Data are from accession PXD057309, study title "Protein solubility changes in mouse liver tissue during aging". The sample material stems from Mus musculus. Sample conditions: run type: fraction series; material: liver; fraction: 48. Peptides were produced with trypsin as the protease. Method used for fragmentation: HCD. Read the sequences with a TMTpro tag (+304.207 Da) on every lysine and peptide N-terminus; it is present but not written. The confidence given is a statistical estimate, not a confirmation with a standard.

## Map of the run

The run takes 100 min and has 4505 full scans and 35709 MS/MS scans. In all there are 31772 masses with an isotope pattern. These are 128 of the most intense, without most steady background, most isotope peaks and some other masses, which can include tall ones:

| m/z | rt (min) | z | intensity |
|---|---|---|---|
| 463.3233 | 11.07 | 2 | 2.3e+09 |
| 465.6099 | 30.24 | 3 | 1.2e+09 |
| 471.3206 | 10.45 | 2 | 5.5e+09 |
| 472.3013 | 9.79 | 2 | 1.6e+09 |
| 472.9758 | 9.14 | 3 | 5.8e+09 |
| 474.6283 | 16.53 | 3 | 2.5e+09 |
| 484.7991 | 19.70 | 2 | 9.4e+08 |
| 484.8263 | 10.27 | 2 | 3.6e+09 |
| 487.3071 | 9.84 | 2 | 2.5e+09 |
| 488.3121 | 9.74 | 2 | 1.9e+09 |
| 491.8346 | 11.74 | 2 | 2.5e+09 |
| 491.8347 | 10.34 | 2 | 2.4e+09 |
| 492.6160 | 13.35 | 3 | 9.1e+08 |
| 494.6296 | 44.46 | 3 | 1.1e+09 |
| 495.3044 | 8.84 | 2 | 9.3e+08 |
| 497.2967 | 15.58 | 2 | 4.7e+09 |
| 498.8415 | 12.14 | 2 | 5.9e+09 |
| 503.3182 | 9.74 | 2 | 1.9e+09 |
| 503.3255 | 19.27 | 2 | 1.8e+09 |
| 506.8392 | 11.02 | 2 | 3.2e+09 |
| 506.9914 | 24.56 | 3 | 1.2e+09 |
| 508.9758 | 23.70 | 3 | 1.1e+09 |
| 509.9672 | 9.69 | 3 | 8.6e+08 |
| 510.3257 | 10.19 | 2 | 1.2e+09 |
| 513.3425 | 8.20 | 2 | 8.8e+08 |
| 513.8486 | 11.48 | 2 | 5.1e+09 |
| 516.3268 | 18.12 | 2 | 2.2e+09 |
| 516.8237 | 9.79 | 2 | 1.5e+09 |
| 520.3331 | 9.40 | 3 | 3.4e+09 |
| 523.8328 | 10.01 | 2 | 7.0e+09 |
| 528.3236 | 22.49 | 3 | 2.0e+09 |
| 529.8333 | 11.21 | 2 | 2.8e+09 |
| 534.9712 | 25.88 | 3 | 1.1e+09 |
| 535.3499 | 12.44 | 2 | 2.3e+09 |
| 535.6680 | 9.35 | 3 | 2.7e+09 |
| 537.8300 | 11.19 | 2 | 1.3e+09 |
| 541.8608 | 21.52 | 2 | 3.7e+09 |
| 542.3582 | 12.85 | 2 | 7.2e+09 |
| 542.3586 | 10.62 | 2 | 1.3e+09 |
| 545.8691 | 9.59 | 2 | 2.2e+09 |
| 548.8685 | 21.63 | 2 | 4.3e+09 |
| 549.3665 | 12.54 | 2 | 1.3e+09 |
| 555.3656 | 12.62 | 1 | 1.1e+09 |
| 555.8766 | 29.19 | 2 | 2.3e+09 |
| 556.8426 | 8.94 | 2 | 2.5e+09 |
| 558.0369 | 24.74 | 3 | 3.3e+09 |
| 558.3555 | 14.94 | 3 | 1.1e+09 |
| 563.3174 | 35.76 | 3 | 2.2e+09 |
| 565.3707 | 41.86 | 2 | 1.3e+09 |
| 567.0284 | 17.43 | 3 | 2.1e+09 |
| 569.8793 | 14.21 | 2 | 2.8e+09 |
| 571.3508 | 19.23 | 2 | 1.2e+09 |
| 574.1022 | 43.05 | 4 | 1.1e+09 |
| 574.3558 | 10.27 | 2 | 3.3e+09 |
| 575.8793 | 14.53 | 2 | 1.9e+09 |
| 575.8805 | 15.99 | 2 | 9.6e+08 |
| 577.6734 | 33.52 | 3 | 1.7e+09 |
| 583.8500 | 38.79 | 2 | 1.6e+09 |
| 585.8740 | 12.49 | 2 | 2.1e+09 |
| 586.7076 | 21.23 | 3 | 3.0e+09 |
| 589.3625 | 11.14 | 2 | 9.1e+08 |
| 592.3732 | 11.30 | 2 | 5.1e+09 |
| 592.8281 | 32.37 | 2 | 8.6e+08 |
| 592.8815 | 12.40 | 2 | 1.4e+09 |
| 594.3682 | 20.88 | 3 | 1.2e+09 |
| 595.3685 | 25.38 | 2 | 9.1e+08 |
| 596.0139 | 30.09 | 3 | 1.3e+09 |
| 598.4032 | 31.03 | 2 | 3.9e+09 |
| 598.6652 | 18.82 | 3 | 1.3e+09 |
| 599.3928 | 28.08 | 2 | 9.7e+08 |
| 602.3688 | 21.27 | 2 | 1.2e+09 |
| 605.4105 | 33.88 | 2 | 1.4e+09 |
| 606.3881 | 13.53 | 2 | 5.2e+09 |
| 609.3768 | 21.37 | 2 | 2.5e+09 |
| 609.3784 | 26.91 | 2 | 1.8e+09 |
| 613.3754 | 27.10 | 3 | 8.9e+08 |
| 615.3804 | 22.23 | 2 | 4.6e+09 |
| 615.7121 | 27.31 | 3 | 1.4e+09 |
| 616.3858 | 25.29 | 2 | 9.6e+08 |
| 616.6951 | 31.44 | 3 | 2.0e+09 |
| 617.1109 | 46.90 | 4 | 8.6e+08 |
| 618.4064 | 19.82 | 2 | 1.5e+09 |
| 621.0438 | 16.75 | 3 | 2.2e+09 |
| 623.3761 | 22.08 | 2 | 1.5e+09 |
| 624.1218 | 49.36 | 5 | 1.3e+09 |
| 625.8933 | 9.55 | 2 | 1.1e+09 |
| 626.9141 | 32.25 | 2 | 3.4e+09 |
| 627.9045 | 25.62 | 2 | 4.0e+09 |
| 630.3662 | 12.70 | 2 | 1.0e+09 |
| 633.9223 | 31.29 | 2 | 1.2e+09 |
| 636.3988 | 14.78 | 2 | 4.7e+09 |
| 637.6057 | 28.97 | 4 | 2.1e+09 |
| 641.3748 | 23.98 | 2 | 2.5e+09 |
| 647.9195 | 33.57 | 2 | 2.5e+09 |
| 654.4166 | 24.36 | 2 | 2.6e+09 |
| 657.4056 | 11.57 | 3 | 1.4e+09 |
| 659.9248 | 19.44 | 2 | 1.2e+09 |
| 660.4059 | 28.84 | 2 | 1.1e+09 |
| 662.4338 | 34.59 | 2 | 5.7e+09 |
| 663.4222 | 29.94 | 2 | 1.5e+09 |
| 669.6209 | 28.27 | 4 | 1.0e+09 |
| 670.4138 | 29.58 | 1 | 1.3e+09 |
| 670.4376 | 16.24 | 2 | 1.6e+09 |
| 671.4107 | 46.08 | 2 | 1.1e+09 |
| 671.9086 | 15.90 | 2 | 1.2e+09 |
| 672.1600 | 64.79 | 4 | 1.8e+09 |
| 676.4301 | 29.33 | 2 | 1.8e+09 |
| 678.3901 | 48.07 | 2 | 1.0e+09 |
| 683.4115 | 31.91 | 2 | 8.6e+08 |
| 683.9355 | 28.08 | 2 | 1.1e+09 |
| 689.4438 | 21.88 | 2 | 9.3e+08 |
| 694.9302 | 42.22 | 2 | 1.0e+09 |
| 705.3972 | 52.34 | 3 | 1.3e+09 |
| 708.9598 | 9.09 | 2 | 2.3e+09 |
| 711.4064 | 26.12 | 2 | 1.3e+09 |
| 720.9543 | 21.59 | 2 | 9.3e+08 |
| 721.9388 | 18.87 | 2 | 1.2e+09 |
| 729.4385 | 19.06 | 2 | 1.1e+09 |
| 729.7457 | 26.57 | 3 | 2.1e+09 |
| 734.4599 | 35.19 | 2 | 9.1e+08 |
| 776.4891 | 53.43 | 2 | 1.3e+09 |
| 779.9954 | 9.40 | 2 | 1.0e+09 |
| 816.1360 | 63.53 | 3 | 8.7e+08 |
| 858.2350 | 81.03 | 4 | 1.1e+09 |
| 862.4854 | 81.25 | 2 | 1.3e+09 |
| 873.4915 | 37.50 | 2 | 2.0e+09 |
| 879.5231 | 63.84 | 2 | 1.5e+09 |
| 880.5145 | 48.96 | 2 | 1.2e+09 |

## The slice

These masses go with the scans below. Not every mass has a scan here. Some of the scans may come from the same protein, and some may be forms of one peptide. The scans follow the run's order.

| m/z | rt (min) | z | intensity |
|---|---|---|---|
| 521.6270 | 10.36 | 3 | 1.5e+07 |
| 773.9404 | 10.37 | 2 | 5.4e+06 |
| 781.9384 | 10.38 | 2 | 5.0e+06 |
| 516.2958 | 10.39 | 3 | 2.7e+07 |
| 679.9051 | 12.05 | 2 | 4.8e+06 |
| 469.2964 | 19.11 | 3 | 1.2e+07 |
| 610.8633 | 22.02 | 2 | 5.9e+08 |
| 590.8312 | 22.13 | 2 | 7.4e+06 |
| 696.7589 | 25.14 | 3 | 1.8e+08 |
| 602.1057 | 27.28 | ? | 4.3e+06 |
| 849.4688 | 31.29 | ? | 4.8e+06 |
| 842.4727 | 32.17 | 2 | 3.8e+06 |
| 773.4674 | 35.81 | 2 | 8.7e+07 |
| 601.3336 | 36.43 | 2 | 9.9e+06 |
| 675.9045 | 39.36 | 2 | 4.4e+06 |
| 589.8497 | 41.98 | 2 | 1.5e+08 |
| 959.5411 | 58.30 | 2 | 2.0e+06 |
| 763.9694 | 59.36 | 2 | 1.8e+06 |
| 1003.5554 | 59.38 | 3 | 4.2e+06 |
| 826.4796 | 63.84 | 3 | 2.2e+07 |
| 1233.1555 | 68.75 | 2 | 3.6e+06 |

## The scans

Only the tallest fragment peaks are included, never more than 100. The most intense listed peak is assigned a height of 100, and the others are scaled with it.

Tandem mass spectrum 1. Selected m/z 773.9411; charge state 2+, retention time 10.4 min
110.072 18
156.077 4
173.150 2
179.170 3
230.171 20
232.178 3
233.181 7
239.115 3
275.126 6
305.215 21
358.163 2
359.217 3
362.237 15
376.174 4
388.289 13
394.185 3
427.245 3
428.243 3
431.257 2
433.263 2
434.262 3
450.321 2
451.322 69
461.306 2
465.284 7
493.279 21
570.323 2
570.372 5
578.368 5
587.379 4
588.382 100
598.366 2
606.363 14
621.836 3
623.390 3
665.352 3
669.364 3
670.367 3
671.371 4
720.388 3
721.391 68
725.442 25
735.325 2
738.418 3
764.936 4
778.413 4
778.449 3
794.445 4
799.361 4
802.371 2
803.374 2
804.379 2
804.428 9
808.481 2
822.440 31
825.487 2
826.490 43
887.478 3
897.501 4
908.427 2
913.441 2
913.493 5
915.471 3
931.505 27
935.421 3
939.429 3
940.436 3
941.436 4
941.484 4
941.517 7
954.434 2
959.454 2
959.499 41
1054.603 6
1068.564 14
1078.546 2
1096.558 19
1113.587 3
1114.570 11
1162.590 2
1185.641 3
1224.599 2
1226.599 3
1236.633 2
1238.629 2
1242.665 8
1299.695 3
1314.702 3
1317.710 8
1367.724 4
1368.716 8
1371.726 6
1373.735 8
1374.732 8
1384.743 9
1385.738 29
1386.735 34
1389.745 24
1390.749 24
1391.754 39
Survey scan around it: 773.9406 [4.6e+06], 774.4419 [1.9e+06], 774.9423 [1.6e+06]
Peak assignments: 451.322 y1 +K | 588.382 y2 +H | 725.442 y3 +H | 826.490 y4 +T | 941.517 y5 +D | 1054.603 y6 +L | 1185.641 y7 +M | 362.237 b1 +G | 493.279 b2 +M | 606.363 b3 +L | 721.391 b4 +D | 822.440 b5 +T | 959.499 b6 +H | 1096.558 b7 +H | 570.372 y2-H2O | 808.481 y4-H2O | 804.428 b5-H2O | 941.484 b6-H2O | 1078.546 b7-H2O | 465.284 a2 | 578.368 a3 | 794.445 a5 | 931.505 a6 | 1068.564 a7 | 764.936 precursor-H2O++ | 239.115 TH internal | 275.126 HH internal | 358.163 THH-H2O internal | 376.174 THH internal | 110.072 Imm-H | 305.215 whole tag
Ranking:
1. GMLDTHHK, probability 99%

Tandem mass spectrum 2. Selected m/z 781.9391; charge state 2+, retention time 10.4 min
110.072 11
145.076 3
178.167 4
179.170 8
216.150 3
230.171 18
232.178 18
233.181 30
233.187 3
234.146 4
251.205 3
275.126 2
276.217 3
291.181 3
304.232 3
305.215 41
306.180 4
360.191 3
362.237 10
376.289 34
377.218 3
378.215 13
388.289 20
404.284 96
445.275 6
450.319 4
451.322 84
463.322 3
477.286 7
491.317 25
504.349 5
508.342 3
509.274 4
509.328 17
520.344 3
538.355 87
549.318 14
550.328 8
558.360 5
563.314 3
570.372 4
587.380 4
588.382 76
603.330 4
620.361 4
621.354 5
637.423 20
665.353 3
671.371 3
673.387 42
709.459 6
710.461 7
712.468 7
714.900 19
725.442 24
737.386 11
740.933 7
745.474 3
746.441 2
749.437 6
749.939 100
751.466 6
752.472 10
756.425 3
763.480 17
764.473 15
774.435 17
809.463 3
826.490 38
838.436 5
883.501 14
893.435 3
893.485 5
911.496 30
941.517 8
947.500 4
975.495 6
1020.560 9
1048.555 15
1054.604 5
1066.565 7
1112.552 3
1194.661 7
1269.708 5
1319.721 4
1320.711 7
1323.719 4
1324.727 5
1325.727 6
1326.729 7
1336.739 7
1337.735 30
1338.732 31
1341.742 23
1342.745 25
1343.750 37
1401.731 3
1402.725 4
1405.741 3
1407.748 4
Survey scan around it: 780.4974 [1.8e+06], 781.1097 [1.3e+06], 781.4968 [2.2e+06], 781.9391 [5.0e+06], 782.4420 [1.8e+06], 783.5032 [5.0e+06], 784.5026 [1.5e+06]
Compared with scan 1, the neutral mass is about 16.00 Da heavier. The peaks in common include that scan's b1, y1, y2, y3, y4, y5 and y6. Moved by the same mass: that scan's b2 to 509.274, b4 to 737.386, b5 to 838.436, b6 to 975.495, b7 to 1112.552.
Peak assignments: 451.322 y1 +K | 588.382 y2 +H | 725.442 y3 +H | 826.490 y4 +T | 941.517 y5 +D | 1054.604 y6 +L | 362.237 b1 +G | 509.274 b2 +M[Oxidation] | 737.386 b4 +LD | 838.436 b5 +T | 975.495 b6 +H | 1112.552 b7 +H | 570.372 y2-H2O | 809.463 y4-NH3 | 445.275 b2-CH4SO | 558.360 b3-CH4SO | 673.387 b4-CH4SO | 774.435 b5-CH4SO | 911.496 b6-CH4SO | 1048.555 b7-CH4SO | 947.500 a6 | 749.939 precursor-CH4SO++ | 110.072 Imm-H | 305.215 whole tag
Ranking:
1. GM[Oxidation]LDTHHK, probability 99%

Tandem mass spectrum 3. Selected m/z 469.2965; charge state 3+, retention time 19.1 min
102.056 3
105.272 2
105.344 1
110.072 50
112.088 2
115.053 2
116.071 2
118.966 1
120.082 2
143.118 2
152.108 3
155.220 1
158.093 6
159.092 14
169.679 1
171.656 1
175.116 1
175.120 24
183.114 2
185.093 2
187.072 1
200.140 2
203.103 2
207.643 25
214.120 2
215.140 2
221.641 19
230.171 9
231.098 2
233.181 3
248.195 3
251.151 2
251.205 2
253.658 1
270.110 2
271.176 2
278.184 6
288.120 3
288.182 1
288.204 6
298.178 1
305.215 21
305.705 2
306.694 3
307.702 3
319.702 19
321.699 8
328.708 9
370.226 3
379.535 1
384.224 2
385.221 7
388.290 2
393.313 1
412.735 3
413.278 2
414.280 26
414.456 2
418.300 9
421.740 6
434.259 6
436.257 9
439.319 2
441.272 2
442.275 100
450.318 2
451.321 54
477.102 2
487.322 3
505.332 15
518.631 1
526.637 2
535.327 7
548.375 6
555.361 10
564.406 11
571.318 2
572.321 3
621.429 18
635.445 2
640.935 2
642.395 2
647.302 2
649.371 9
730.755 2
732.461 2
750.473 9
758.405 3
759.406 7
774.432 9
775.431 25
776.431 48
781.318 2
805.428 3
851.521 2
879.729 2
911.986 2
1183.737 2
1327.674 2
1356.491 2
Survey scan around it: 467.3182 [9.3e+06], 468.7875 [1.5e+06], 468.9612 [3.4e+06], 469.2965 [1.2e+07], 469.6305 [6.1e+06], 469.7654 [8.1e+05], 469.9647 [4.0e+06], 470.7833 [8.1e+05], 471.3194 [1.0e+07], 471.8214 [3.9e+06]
Peak assignments: 451.321 y1 +K | 564.406 y2 +L | 621.429 y3 +G | 750.473 y4 +E | 851.521 y5 +T | 442.275 b1 +H | 221.641 b1++ | 555.361 b2 +L | 278.184 b2++ | 328.708 b3++ +T | 421.740 b5++ +EG | 732.461 y4-H2O | 319.702 b3-H2O++ | 384.224 b4-H2O++ | 412.735 b5-H2O++ | 414.280 a1 | 187.072 EG internal | 203.103 TE-CO internal | 215.140 LT internal | 231.098 TE internal | 270.110 TEG-H2O internal | 288.120 TEG internal | 102.056 Imm-E | 110.072 Imm-H | 305.215 whole tag
Ranking:
1. HLTEGLK, probability 99%

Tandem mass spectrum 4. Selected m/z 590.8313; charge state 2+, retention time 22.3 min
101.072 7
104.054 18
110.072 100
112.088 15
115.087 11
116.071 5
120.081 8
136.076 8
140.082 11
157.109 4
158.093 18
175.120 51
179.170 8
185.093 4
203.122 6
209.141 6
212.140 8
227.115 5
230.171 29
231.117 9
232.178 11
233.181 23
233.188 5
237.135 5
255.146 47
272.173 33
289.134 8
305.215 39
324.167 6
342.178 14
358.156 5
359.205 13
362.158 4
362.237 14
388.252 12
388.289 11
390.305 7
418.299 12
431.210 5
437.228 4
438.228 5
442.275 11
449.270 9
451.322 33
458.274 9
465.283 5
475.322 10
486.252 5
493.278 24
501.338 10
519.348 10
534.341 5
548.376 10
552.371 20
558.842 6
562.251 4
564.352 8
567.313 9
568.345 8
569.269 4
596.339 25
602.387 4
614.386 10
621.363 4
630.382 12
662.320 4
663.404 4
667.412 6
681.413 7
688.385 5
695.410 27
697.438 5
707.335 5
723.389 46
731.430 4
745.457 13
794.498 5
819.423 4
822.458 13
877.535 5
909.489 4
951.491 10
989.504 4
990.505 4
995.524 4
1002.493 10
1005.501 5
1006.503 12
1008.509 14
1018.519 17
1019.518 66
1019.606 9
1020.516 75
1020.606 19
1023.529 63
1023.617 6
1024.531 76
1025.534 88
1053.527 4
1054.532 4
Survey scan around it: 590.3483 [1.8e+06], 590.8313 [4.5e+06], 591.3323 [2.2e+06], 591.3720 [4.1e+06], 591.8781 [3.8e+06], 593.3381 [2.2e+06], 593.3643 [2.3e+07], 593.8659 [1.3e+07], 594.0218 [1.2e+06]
Peak assignments: 175.120 y1 +R | 272.173 y2 +P | 359.205 y3 +S | 458.274 y4 +V | 688.385 y6 +VM | 819.423 y7 +M | 362.237 b1 +G | 493.278 b2 +M | 723.389 b4 +VM | 822.458 b5 +V | 909.489 b6 +S | 157.109 y1-H2O | 158.093 y1-NH3 | 255.146 y2-NH3 | 342.178 y3-NH3 | 465.283 a2 | 564.352 a3 | 362.158 MVM internal | 104.054 Imm-M | 112.088 Imm-R-NH3 | 305.215 whole tag
Ranking:
1. GMVMVSPR, probability 99%

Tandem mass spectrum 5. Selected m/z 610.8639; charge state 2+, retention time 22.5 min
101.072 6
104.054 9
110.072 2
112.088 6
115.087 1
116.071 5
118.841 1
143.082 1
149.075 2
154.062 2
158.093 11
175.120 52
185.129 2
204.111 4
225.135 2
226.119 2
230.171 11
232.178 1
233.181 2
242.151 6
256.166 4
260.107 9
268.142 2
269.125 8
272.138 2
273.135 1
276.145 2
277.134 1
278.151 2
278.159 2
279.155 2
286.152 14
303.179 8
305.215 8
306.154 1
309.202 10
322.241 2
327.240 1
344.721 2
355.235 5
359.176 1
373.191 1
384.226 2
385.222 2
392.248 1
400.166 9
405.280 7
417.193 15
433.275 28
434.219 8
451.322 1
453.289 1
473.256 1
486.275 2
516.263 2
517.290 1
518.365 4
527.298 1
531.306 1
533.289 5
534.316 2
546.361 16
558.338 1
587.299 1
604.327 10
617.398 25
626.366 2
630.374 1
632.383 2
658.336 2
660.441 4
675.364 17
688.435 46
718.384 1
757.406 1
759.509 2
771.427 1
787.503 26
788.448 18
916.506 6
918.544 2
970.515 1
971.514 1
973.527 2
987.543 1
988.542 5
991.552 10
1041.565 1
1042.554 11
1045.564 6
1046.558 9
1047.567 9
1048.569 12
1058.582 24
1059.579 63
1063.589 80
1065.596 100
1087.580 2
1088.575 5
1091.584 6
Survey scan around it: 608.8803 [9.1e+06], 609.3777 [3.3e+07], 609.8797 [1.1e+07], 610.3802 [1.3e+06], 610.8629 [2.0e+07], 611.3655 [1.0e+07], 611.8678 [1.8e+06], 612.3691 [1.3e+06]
Peak assignments: 175.120 y1 +R | 303.179 y2 +Q | 434.219 y3 +M | 533.289 y4 +V | 604.327 y5 +A | 675.364 y6 +A | 788.448 y7 +I | 433.275 b1 +Q | 546.361 b2 +I | 617.398 b3 +A | 688.435 b4 +A | 787.503 b5 +V | 918.544 b6 +M | 158.093 y1-NH3 | 286.152 y2-NH3 | 417.193 y3-NH3 | 516.263 y4-NH3 | 587.299 y5-NH3 | 658.336 y6-NH3 | 771.427 y7-NH3 | 405.280 a1 | 518.365 a2 | 660.441 a4 | 759.509 a5 | 242.151 AAV internal | 256.166 IAA internal | 355.235 IAAV internal | 359.176 VMQ internal | 373.191 AAVM internal | 101.072 Imm-Q | 104.054 Imm-M | 112.088 Imm-R-NH3 | 305.215 whole tag
Ranking:
1. QIAAVMQR, probability 99%

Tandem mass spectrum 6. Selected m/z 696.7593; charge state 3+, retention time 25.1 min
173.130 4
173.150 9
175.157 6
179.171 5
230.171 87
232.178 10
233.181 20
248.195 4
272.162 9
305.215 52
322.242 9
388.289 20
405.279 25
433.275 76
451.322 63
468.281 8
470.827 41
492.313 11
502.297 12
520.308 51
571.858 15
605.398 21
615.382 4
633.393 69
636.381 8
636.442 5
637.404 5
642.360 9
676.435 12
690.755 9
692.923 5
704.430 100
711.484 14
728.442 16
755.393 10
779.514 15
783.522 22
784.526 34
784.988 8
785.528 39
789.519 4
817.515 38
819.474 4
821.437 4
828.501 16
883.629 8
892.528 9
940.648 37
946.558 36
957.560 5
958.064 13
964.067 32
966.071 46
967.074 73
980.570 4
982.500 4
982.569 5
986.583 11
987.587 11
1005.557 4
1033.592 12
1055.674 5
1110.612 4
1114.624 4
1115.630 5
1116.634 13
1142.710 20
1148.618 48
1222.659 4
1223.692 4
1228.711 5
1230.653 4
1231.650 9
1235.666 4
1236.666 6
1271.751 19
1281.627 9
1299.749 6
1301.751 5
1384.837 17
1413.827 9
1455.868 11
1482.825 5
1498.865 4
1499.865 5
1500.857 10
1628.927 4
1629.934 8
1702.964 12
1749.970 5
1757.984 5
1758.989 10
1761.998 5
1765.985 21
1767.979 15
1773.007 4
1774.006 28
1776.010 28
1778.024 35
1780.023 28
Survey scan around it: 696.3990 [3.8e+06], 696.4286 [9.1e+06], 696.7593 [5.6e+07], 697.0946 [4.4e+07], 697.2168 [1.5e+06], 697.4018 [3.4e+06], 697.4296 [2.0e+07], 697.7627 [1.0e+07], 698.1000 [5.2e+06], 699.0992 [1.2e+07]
Peak assignments: 451.322 y1 +K | 883.629 y2 +K | 940.648 y3 +G | 470.827 y3++ | 1055.674 y4 +D | 1142.710 y5 +S | 571.858 y5++ | 1271.751 y6 +E | 636.381 y6++ | 1384.837 y7 +I | 692.923 y7++ | 1455.868 y8 +A | 728.442 y8++ | 784.988 y9++ +L | 828.501 y10++ +S | 433.275 b1 +Q | 520.308 b2 +S | 633.393 b3 +L | 704.430 b4 +A | 817.515 b5 +I | 946.558 b6 +E | 1033.592 b7 +S | 1148.618 b8 +D | 819.474 b10++ +GK | 502.297 b2-H2O | 615.382 b3-H2O | 405.279 a1 | 492.313 a2 | 605.398 a3 | 676.435 a4 | 789.519 a5 | 690.755 precursor-H2O+++ | 272.162 SLA internal | 305.215 whole tag
Ranking:
1. QSLAIESDGKK, probability 99%

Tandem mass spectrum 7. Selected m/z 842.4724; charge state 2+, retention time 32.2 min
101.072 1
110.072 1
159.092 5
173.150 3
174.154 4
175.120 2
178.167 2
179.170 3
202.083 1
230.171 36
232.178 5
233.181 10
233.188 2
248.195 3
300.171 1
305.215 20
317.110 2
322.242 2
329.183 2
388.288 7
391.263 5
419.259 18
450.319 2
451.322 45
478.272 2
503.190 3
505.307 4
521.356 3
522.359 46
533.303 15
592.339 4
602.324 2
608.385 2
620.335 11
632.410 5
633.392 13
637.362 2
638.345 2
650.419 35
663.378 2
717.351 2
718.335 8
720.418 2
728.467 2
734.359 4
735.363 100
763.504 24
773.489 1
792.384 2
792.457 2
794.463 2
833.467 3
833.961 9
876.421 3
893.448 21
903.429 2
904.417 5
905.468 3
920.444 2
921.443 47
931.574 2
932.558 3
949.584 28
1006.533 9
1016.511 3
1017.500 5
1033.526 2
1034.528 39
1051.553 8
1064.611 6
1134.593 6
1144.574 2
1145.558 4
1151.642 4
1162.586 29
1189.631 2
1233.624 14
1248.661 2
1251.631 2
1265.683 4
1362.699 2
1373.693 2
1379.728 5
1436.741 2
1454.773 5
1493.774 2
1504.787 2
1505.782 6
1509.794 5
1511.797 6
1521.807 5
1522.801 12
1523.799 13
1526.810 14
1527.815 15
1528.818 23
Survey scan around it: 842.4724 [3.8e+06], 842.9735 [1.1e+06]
Peak assignments: 451.322 y1 +K | 522.359 y2 +A | 650.419 y3 +Q | 763.504 y4 +L | 949.584 y5 +W | 1064.611 y6 +D | 1151.642 y7 +S | 1265.683 y8 +N | 419.259 b1 +N | 533.303 b2 +N | 620.335 b3 +S | 735.363 b4 +D | 921.443 b5 +W | 1034.528 b6 +L | 1162.586 b7 +Q | 1233.624 b8 +A | 632.410 y3-H2O | 633.392 y3-NH3 | 932.558 y5-NH3 | 1248.661 y8-NH3 | 602.324 b3-H2O | 717.351 b4-H2O | 718.335 b4-NH3 | 903.429 b5-H2O | 904.417 b5-NH3 | 1016.511 b6-H2O | 1017.500 b6-NH3 | 1144.574 b7-H2O | 1145.558 b7-NH3 | 391.263 a1 | 505.307 a2 | 592.339 a3 | 893.448 a5 | 1006.533 a6 | 1134.593 a7 | 833.467 precursor-H2O++ | 833.961 precursor-NH3++ | 202.083 NS internal | 300.171 WL internal | 317.110 NSD internal | 503.190 NSDW internal | 101.072 Imm-Q | 159.092 Imm-W | 305.215 whole tag
Ranking:
1. NNSDWLQAK, probability 99%

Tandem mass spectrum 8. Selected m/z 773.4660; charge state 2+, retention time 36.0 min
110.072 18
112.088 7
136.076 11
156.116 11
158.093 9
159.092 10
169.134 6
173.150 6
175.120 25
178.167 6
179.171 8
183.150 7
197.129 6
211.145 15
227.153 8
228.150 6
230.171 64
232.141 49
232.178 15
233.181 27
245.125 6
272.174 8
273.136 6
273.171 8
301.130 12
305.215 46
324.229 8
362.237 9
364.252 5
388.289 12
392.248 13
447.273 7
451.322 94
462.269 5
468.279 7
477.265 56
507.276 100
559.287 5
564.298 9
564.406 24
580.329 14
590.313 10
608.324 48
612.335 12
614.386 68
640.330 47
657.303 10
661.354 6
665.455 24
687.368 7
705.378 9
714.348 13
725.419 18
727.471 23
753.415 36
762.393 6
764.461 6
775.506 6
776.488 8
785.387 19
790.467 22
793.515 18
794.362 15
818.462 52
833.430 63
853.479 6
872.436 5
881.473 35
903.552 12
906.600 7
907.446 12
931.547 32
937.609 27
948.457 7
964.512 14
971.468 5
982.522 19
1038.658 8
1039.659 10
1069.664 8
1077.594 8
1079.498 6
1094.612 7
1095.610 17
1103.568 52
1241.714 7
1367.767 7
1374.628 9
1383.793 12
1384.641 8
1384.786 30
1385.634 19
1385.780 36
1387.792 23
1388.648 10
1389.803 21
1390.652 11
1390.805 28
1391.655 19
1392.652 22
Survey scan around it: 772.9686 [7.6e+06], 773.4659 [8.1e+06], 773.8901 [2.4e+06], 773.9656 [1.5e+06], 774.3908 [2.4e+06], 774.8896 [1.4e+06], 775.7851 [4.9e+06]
Peak assignments: 451.322 y1 +K | 564.406 y2 +L | 665.455 y3 +T | 793.515 y4 +Q | 906.600 y5 +I | 1069.664 y6 +Y | 362.237 b1 +G | 477.265 b2 +D | 640.330 b3 +Y | 753.415 b4 +I | 881.473 b5 +Q | 982.522 b6 +T | 1095.610 b7 +L | 775.506 y4-H2O | 776.488 y4-NH3 | 964.512 b6-H2O | 1077.594 b7-H2O | 612.335 a3 | 725.419 a4 | 853.479 a5 | 764.461 precursor-H2O++ | 136.076 Imm-Y | 305.215 whole tag
Ranking:
1. GDYIQTLK, probability 99%
Probably mixed in: SDTPLIYK (2+), giving 507.276 b2 | 608.324 b3 | 614.386 y2 | 705.378 b4 | 727.471 y3 | 818.462 b5 | 931.547 b6 | 937.609 y5 | 1038.658 y6 | 1094.612 b7

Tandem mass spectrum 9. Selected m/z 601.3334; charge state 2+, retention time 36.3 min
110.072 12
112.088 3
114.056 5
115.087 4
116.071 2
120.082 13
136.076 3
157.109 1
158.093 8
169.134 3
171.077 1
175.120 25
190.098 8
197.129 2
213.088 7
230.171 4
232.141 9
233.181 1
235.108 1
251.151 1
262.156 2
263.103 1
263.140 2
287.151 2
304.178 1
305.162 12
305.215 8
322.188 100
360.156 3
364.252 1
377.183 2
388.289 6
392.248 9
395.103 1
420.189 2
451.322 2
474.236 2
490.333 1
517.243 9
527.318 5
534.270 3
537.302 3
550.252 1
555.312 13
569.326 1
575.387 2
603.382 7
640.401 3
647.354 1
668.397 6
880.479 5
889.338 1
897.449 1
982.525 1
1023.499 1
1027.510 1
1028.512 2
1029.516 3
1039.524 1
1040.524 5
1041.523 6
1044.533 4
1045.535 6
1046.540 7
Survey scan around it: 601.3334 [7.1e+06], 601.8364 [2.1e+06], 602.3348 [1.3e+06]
Peak assignments: 175.120 y1 +R | 322.188 y2 +F | 534.270 y4 +PD | 647.354 y5 +L | 392.248 b1 +S | 555.312 b2 +Y | 668.397 b3 +L | 880.479 b5 +PD | 157.109 y1-H2O | 158.093 y1-NH3 | 304.178 y2-H2O | 305.162 y2-NH3 | 420.189 y3-NH3 | 517.243 y4-NH3 | 537.302 b2-H2O | 364.252 a1 | 527.318 a2 | 640.401 a3 | 213.088 PD internal | 235.108 DF-CO internal | 263.103 DF internal | 360.156 PDF internal | 112.088 Imm-R-NH3 | 120.082 Imm-F | 136.076 Imm-Y | 305.215 whole tag
Ranking:
1. SYLPDFR, probability 99%

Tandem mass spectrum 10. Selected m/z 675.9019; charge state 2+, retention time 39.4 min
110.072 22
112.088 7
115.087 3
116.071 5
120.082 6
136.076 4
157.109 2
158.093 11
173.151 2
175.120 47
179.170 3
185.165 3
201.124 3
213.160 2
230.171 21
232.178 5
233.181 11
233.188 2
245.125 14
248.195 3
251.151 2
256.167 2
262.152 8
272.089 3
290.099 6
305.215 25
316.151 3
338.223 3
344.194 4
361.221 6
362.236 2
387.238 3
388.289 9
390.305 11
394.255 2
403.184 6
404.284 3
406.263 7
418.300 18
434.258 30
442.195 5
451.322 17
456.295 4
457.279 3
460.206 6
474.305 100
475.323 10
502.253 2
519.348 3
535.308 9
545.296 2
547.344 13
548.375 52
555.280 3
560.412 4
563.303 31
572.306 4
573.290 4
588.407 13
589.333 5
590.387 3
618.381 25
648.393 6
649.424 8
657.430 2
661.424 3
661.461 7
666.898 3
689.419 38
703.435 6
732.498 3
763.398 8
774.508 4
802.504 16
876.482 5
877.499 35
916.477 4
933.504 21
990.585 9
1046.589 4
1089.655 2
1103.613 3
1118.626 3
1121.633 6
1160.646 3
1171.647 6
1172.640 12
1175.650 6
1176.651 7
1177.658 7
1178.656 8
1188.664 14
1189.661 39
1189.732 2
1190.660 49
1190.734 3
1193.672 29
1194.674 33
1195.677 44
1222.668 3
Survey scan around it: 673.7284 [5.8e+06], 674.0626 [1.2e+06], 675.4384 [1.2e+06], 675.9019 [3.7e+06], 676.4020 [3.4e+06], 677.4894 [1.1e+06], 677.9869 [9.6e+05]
Peak assignments: 175.120 y1 +R | 262.152 y2 +S | 361.221 y3 +V | 474.305 y4 +L | 589.333 y5 +D | 763.398 y7 +SS | 876.482 y8 +L | 933.504 y9 +G | 418.300 b1 +L | 475.323 b2 +G | 588.407 b3 +L | 877.499 b6 +SSD | 990.585 b7 +L | 1089.655 b8 +V | 157.109 y1-H2O | 158.093 y1-NH3 | 245.125 y2-NH3 | 344.194 y3-NH3 | 456.295 y4-H2O | 457.279 y4-NH3 | 572.306 y5-NH3 | 916.477 y9-NH3 | 657.430 b4-H2O | 390.305 a1 | 560.412 a3 | 666.898 precursor-H2O++ | 272.089 SSD-H2O internal | 290.099 SSD internal | 316.151 SDL internal | 403.184 LSSD internal | 112.088 Imm-R-NH3 | 305.215 whole tag
Ranking:
1. LGLSSDLVSR, probability 99%

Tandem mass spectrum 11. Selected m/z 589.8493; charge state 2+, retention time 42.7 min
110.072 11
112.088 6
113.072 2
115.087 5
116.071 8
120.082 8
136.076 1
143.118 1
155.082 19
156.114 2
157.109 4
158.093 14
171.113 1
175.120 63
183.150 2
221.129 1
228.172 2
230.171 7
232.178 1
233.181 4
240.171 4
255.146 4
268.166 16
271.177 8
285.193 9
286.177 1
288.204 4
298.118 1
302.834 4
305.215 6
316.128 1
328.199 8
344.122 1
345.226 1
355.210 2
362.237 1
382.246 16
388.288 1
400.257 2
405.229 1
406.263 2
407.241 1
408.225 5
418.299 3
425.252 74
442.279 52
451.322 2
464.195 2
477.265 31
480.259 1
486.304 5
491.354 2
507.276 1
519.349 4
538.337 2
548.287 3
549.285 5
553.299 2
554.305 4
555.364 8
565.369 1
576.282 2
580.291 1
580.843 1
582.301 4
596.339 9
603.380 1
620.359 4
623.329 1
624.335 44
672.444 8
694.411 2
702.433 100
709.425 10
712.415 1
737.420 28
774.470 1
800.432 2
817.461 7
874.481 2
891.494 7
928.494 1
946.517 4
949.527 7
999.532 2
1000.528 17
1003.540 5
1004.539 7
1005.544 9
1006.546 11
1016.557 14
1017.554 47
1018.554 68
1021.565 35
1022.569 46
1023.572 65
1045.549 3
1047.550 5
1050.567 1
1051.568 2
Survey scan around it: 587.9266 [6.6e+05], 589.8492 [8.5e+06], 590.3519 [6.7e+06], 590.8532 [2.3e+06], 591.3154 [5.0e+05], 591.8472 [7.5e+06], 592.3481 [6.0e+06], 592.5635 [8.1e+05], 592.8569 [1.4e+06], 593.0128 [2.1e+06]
Peak assignments: 175.120 y1 +R | 288.204 y2 +L | 345.226 y3 +G | 442.279 y4 +P | 555.364 y5 +I | 702.433 y6 +F | 817.461 y7 +D | 362.237 b1 +G | 477.265 b2 +D | 624.335 b3 +F | 737.420 b4 +I | 891.494 b6 +PG | 157.109 y1-H2O | 158.093 y1-NH3 | 271.177 y2-NH3 | 328.199 y3-NH3 | 425.252 y4-NH3 | 538.337 y5-NH3 | 800.432 y7-NH3 | 596.339 a3 | 709.425 a4 | 580.843 precursor-H2O++ | 143.118 GL-CO internal | 155.082 PG internal | 171.113 GL internal | 268.166 IPG internal | 112.088 Imm-R-NH3 | 120.082 Imm-F | 305.215 whole tag
Ranking:
1. GDFIPGLR, probability 99%

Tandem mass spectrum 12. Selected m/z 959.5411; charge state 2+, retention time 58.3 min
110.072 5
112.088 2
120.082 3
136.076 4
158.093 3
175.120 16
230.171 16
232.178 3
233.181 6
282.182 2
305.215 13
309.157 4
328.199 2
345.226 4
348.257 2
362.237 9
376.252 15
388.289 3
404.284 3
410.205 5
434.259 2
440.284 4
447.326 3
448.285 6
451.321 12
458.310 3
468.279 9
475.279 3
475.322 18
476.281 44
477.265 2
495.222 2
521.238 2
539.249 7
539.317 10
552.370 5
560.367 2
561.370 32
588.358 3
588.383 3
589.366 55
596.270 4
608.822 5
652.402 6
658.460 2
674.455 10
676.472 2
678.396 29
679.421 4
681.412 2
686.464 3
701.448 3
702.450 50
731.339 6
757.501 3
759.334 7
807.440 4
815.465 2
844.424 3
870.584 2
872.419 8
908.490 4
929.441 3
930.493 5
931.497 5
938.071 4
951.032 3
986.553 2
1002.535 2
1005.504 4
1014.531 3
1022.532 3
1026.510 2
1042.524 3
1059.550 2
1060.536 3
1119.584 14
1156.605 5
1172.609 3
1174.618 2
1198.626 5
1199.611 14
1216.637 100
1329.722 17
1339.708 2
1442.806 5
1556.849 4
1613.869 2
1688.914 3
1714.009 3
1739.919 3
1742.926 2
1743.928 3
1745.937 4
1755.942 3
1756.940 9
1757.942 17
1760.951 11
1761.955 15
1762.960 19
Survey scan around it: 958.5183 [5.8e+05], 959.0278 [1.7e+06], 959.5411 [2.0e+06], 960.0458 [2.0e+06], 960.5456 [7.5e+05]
Peak assignments: 175.120 y1 +R | 345.226 y3 +GI | 458.310 y4 +I | 678.396 y6 +GY | 807.440 y7 +E | 908.490 y8 +T | 1022.532 y9 +N | 1119.584 y10 +P | 1216.637 y11 +P | 608.822 y11++ | 1329.722 y12 +L | 1442.806 y13 +I | 1556.849 y14 +N | 362.237 b1 +G | 476.281 b2 +N | 589.366 b3 +I | 702.450 b4 +L | 158.093 y1-NH3 | 328.199 y3-NH3 | 1005.504 y9-NH3 | 1198.626 y11-H2O | 1199.611 y11-NH3 | 1613.869 b13-NH3 | 448.285 a2 | 561.370 a3 | 674.455 a4 | 951.032 precursor-NH3++ | 309.157 PPN internal | 410.205 PPNT internal | 539.249 PPNTE internal | 596.270 PPNTEG internal | 112.088 Imm-R-NH3 | 136.076 Imm-Y | 305.215 whole tag
Ranking:
1. GNILPPNTEGYIGIR, probability 99%

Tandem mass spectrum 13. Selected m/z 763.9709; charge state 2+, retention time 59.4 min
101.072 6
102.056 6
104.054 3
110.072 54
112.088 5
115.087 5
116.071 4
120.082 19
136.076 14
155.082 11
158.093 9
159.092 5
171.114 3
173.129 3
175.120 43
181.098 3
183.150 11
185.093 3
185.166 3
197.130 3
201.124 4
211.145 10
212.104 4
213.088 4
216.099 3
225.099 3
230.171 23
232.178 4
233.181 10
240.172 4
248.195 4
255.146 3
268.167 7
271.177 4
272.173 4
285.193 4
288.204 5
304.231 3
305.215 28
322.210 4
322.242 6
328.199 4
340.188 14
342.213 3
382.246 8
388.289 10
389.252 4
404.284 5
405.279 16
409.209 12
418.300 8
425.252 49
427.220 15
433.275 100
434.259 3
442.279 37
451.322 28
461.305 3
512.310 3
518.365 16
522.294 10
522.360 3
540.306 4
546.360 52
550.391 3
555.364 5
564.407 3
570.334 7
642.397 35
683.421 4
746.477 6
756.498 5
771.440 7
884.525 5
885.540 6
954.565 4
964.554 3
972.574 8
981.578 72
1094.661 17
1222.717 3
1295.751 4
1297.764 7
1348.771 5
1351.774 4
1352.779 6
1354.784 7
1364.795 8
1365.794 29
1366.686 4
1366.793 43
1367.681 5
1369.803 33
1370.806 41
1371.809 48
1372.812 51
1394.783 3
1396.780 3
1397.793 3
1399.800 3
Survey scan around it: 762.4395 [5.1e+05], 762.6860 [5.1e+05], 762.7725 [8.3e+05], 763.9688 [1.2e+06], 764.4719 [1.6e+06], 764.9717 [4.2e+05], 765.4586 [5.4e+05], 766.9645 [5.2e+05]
Peak assignments: 175.120 y1 +R | 288.204 y2 +I | 442.279 y4 +PG | 555.364 y5 +I | 642.397 y6 +S | 771.440 y7 +E | 884.525 y8 +I | 981.578 y9 +P | 1094.661 y10 +I | 433.275 b1 +Q | 546.360 b2 +I | 756.498 b4 +PI | 885.540 b5 +E | 972.574 b6 +S | 158.093 y1-NH3 | 271.177 y2-NH3 | 328.199 y3-NH3 | 425.252 y4-NH3 | 964.554 y9-NH3 | 954.565 b6-H2O | 1222.717 b9-NH3 | 405.279 a1 | 518.365 a2 | 155.082 PG internal | 171.114 GI internal | 173.129 SI-CO internal | 183.150 IP-CO internal | 201.124 SI internal | 211.145 IP internal | 268.167 IPG internal | 340.188 PIE internal | 427.220 PIES internal | 540.306 PIESI internal | 101.072 Imm-Q | 102.056 Imm-E | 112.088 Imm-R-NH3 | 305.215 whole tag
Ranking:
1. QIPIESIPGIR, probability 99%

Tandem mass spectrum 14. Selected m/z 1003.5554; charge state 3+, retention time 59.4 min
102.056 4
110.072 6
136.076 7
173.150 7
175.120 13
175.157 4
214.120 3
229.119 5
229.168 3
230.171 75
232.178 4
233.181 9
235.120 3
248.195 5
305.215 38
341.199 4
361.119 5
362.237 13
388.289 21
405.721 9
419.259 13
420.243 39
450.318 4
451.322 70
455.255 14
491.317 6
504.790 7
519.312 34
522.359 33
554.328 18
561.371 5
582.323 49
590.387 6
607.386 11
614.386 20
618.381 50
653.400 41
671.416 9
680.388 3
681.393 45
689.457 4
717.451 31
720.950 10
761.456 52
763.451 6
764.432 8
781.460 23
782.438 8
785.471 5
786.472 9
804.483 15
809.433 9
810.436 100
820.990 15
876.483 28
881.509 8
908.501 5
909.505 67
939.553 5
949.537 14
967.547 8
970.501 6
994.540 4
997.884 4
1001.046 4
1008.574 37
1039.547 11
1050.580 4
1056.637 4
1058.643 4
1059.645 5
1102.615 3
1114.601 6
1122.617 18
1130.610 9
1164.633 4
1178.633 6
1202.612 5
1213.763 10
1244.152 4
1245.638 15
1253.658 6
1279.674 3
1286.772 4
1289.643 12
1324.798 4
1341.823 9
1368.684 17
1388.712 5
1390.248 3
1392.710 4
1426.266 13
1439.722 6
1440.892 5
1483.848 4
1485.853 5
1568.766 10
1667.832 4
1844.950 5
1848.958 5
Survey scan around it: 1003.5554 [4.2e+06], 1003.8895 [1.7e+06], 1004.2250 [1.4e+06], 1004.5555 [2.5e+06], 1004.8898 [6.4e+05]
Peak assignments: 451.322 y1 +K | 522.359 y2 +A | 653.400 y3 +M | 781.460 y4 +Q | 1213.763 y5 +K | 607.386 y5++ | 1341.823 y6 +Q | 671.416 y6++ | 1440.892 y7 +V | 720.950 y7++ | 785.471 y8++ +E | 820.990 y9++ +A | 1001.046 y12++ +NMD | 1050.580 y13++ +V | 1164.633 y15++ +EV | 362.237 b1 +G | 419.259 b2 +G | 582.323 b3 +Y | 681.393 b4 +V | 810.436 b5 +E | 909.505 b6 +V | 1008.574 b7 +V | 1122.617 b8 +N | 1253.658 b9 +M | 1368.684 b10 +D | 1439.722 b11 +A | 1568.766 b12 +E | 1667.832 b13 +V | 1114.601 b15++ +QK | 1178.633 b16++ +Q | 1244.152 b17++ +M | 1279.674 b18++ +A | 763.451 y4-H2O | 764.432 y4-NH3 | 1324.798 y6-NH3 | 554.328 a3 | 782.438 a5 | 881.509 a6 | 997.884 precursor-NH3+++ | 214.120 VN internal | 229.119 VE internal | 361.119 NMD internal | 561.371 QK internal | 102.056 Imm-E | 136.076 Imm-Y | 305.215 whole tag
Ranking:
1. GGYVEVVNMDAEVQKQMAK, probability 99%

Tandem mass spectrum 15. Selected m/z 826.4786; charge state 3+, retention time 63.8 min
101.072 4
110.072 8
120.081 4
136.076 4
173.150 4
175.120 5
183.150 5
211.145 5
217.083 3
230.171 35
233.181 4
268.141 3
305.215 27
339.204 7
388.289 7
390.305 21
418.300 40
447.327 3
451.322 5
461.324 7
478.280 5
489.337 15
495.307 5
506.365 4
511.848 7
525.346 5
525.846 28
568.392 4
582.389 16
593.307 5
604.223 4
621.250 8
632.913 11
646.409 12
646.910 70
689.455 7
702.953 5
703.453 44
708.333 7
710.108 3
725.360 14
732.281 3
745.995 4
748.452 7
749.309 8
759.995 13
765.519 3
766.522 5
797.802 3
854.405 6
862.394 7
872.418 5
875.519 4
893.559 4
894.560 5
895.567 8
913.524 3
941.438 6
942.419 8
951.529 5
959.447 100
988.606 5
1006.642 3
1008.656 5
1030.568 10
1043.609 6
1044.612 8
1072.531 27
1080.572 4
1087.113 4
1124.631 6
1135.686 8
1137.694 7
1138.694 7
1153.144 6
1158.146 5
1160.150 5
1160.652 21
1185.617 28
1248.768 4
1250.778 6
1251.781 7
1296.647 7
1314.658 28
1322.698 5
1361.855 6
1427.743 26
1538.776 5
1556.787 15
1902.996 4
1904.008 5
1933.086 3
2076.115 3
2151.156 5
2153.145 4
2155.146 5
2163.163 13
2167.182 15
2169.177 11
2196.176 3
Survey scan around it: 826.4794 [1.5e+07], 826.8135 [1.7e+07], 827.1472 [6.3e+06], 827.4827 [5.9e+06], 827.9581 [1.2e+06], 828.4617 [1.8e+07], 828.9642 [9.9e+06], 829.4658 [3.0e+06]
Peak assignments: 621.250 y5 | 749.309 y6 +Q | 862.394 y7 +L | 959.447 y8 +P | 1072.531 y9 +I | 1185.617 y10 +I | 593.307 y10++ | 1314.658 y11 +E | 1427.743 y12 +I | 1556.787 y13 +E | 1030.568 y15++ +AK | 418.300 b1 +I | 489.337 b2 +A | 461.324 b3++ +K | 525.846 b4++ +E | 582.389 b5++ +I | 646.910 b6++ +E | 703.453 b7++ +I | 759.995 b8++ +I | 217.083 y2-H2O | 604.223 y5-NH3 | 732.281 y6-NH3 | 941.438 y8-H2O | 942.419 y8-NH3 | 1296.647 y11-H2O | 1538.776 y13-H2O | 390.305 a1 | 183.150 IP-CO internal | 211.145 IP internal | 339.204 PLQ internal | 495.307 PLQR internal | 725.360 PLQRDD internal | 101.072 Imm-Q | 305.215 whole tag
Ranking:
1. IAKEIEIIPLQRDDES, probability 99%

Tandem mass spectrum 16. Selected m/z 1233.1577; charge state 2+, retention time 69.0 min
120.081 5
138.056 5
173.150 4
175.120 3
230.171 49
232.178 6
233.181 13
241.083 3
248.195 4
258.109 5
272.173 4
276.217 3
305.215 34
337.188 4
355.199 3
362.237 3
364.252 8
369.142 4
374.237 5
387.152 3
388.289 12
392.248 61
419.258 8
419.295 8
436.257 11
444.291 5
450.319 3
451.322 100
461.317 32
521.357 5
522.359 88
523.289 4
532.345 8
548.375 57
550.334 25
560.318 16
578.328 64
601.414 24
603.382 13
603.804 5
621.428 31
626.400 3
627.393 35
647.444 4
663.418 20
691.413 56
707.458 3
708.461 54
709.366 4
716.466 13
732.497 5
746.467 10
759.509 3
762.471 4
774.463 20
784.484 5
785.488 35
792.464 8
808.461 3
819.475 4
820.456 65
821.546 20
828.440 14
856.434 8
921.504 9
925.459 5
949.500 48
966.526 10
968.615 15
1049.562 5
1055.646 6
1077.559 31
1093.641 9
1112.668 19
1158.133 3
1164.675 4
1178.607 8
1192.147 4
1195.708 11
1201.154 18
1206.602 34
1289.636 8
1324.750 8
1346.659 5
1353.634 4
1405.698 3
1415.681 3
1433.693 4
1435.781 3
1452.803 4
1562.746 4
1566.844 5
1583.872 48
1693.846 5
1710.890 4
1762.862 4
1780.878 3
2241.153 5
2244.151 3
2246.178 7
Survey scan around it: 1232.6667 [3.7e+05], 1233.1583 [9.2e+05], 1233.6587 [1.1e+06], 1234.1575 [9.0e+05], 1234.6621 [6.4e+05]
Peak assignments: 451.322 y1 +K | 522.359 y2 +A | 621.428 y3 +V | 708.461 y4 +S | 821.546 y5 +L | 968.615 y6 +F | 1055.646 y7 +S | 1112.668 y8 +G | 392.248 b1 +S | 578.328 b2 +W | 691.413 b3 +I | 820.456 b4 +E | 949.500 b5 +E | 1077.559 b6 +Q | 1206.602 b7 +E | 1353.634 b8 +M[Oxidation] | 1195.708 y9-CH4SO | 1324.750 y10-CH4SO | 1452.803 y11-CH4SO | 1710.890 y13-CH4SO | 560.318 b2-H2O | 1289.636 b8-CH4SO | 1346.659 b9-CH4SO | 1433.693 b10-CH4SO | 1693.846 b12-CH4SO | 1780.878 b13-CH4SO | 364.252 a1 | 550.334 a2 | 663.418 a3 | 792.464 a4 | 921.504 a5 | 1049.562 a6 | 1178.607 a7 | 1201.154 precursor-CH4SO++ | 258.109 EQ internal | 369.142 EEQ-H2O internal | 387.152 EEQ internal | 120.081 Imm-F | 305.215 whole tag
Ranking:
1. SWIEEQEM[Oxidation]GSFLSVAK, probability 99%

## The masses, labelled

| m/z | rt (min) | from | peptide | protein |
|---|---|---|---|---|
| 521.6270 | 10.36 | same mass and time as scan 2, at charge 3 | GM[Oxidation]LDTHHK | Eif5 |
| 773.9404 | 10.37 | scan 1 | GMLDTHHK | Eif5 |
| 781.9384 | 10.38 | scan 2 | GM[Oxidation]LDTHHK | Eif5 |
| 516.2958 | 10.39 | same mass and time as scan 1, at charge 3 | GMLDTHHK | Eif5 |
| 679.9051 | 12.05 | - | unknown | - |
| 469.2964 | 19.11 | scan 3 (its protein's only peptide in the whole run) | HLTEGLK | Skic3 (rests on one peptide) |
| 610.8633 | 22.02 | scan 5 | QIAAVMQR | Got1 |
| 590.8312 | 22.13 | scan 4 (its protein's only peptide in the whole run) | GMVMVSPR | Gtpbp1 (rests on one peptide) |
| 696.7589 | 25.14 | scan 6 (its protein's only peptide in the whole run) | QSLAIESDGKK | Pctp (rests on one peptide) |
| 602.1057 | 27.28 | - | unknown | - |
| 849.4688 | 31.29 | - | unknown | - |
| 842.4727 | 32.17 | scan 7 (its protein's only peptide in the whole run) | NNSDWLQAK | Nudt12 (rests on one peptide) |
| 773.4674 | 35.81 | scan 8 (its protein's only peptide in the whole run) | GDYIQTLK | Ttyh2 (rests on one peptide) |
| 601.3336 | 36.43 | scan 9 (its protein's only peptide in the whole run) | SYLPDFR | Gfus (rests on one peptide) |
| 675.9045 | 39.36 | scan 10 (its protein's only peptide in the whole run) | LGLSSDLVSR | Parp12 (rests on one peptide) |
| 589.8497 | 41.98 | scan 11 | GDFIPGLR | Pdha1 |
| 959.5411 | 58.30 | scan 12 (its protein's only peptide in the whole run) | GNILPPNTEGYIGIR | Acsm1 (rests on one peptide) |
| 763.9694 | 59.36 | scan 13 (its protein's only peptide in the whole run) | QIPIESIPGIR | Kat2b (rests on one peptide) |
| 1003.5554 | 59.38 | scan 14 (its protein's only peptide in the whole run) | GGYVEVVNMDAEVQKQMAK | Gpt (rests on one peptide) |
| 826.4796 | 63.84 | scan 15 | IAKEIEIIPLQRDDES | Impa1 |
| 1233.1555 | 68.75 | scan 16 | SWIEEQEM[Oxidation]GSFLSVAK | Lap3 |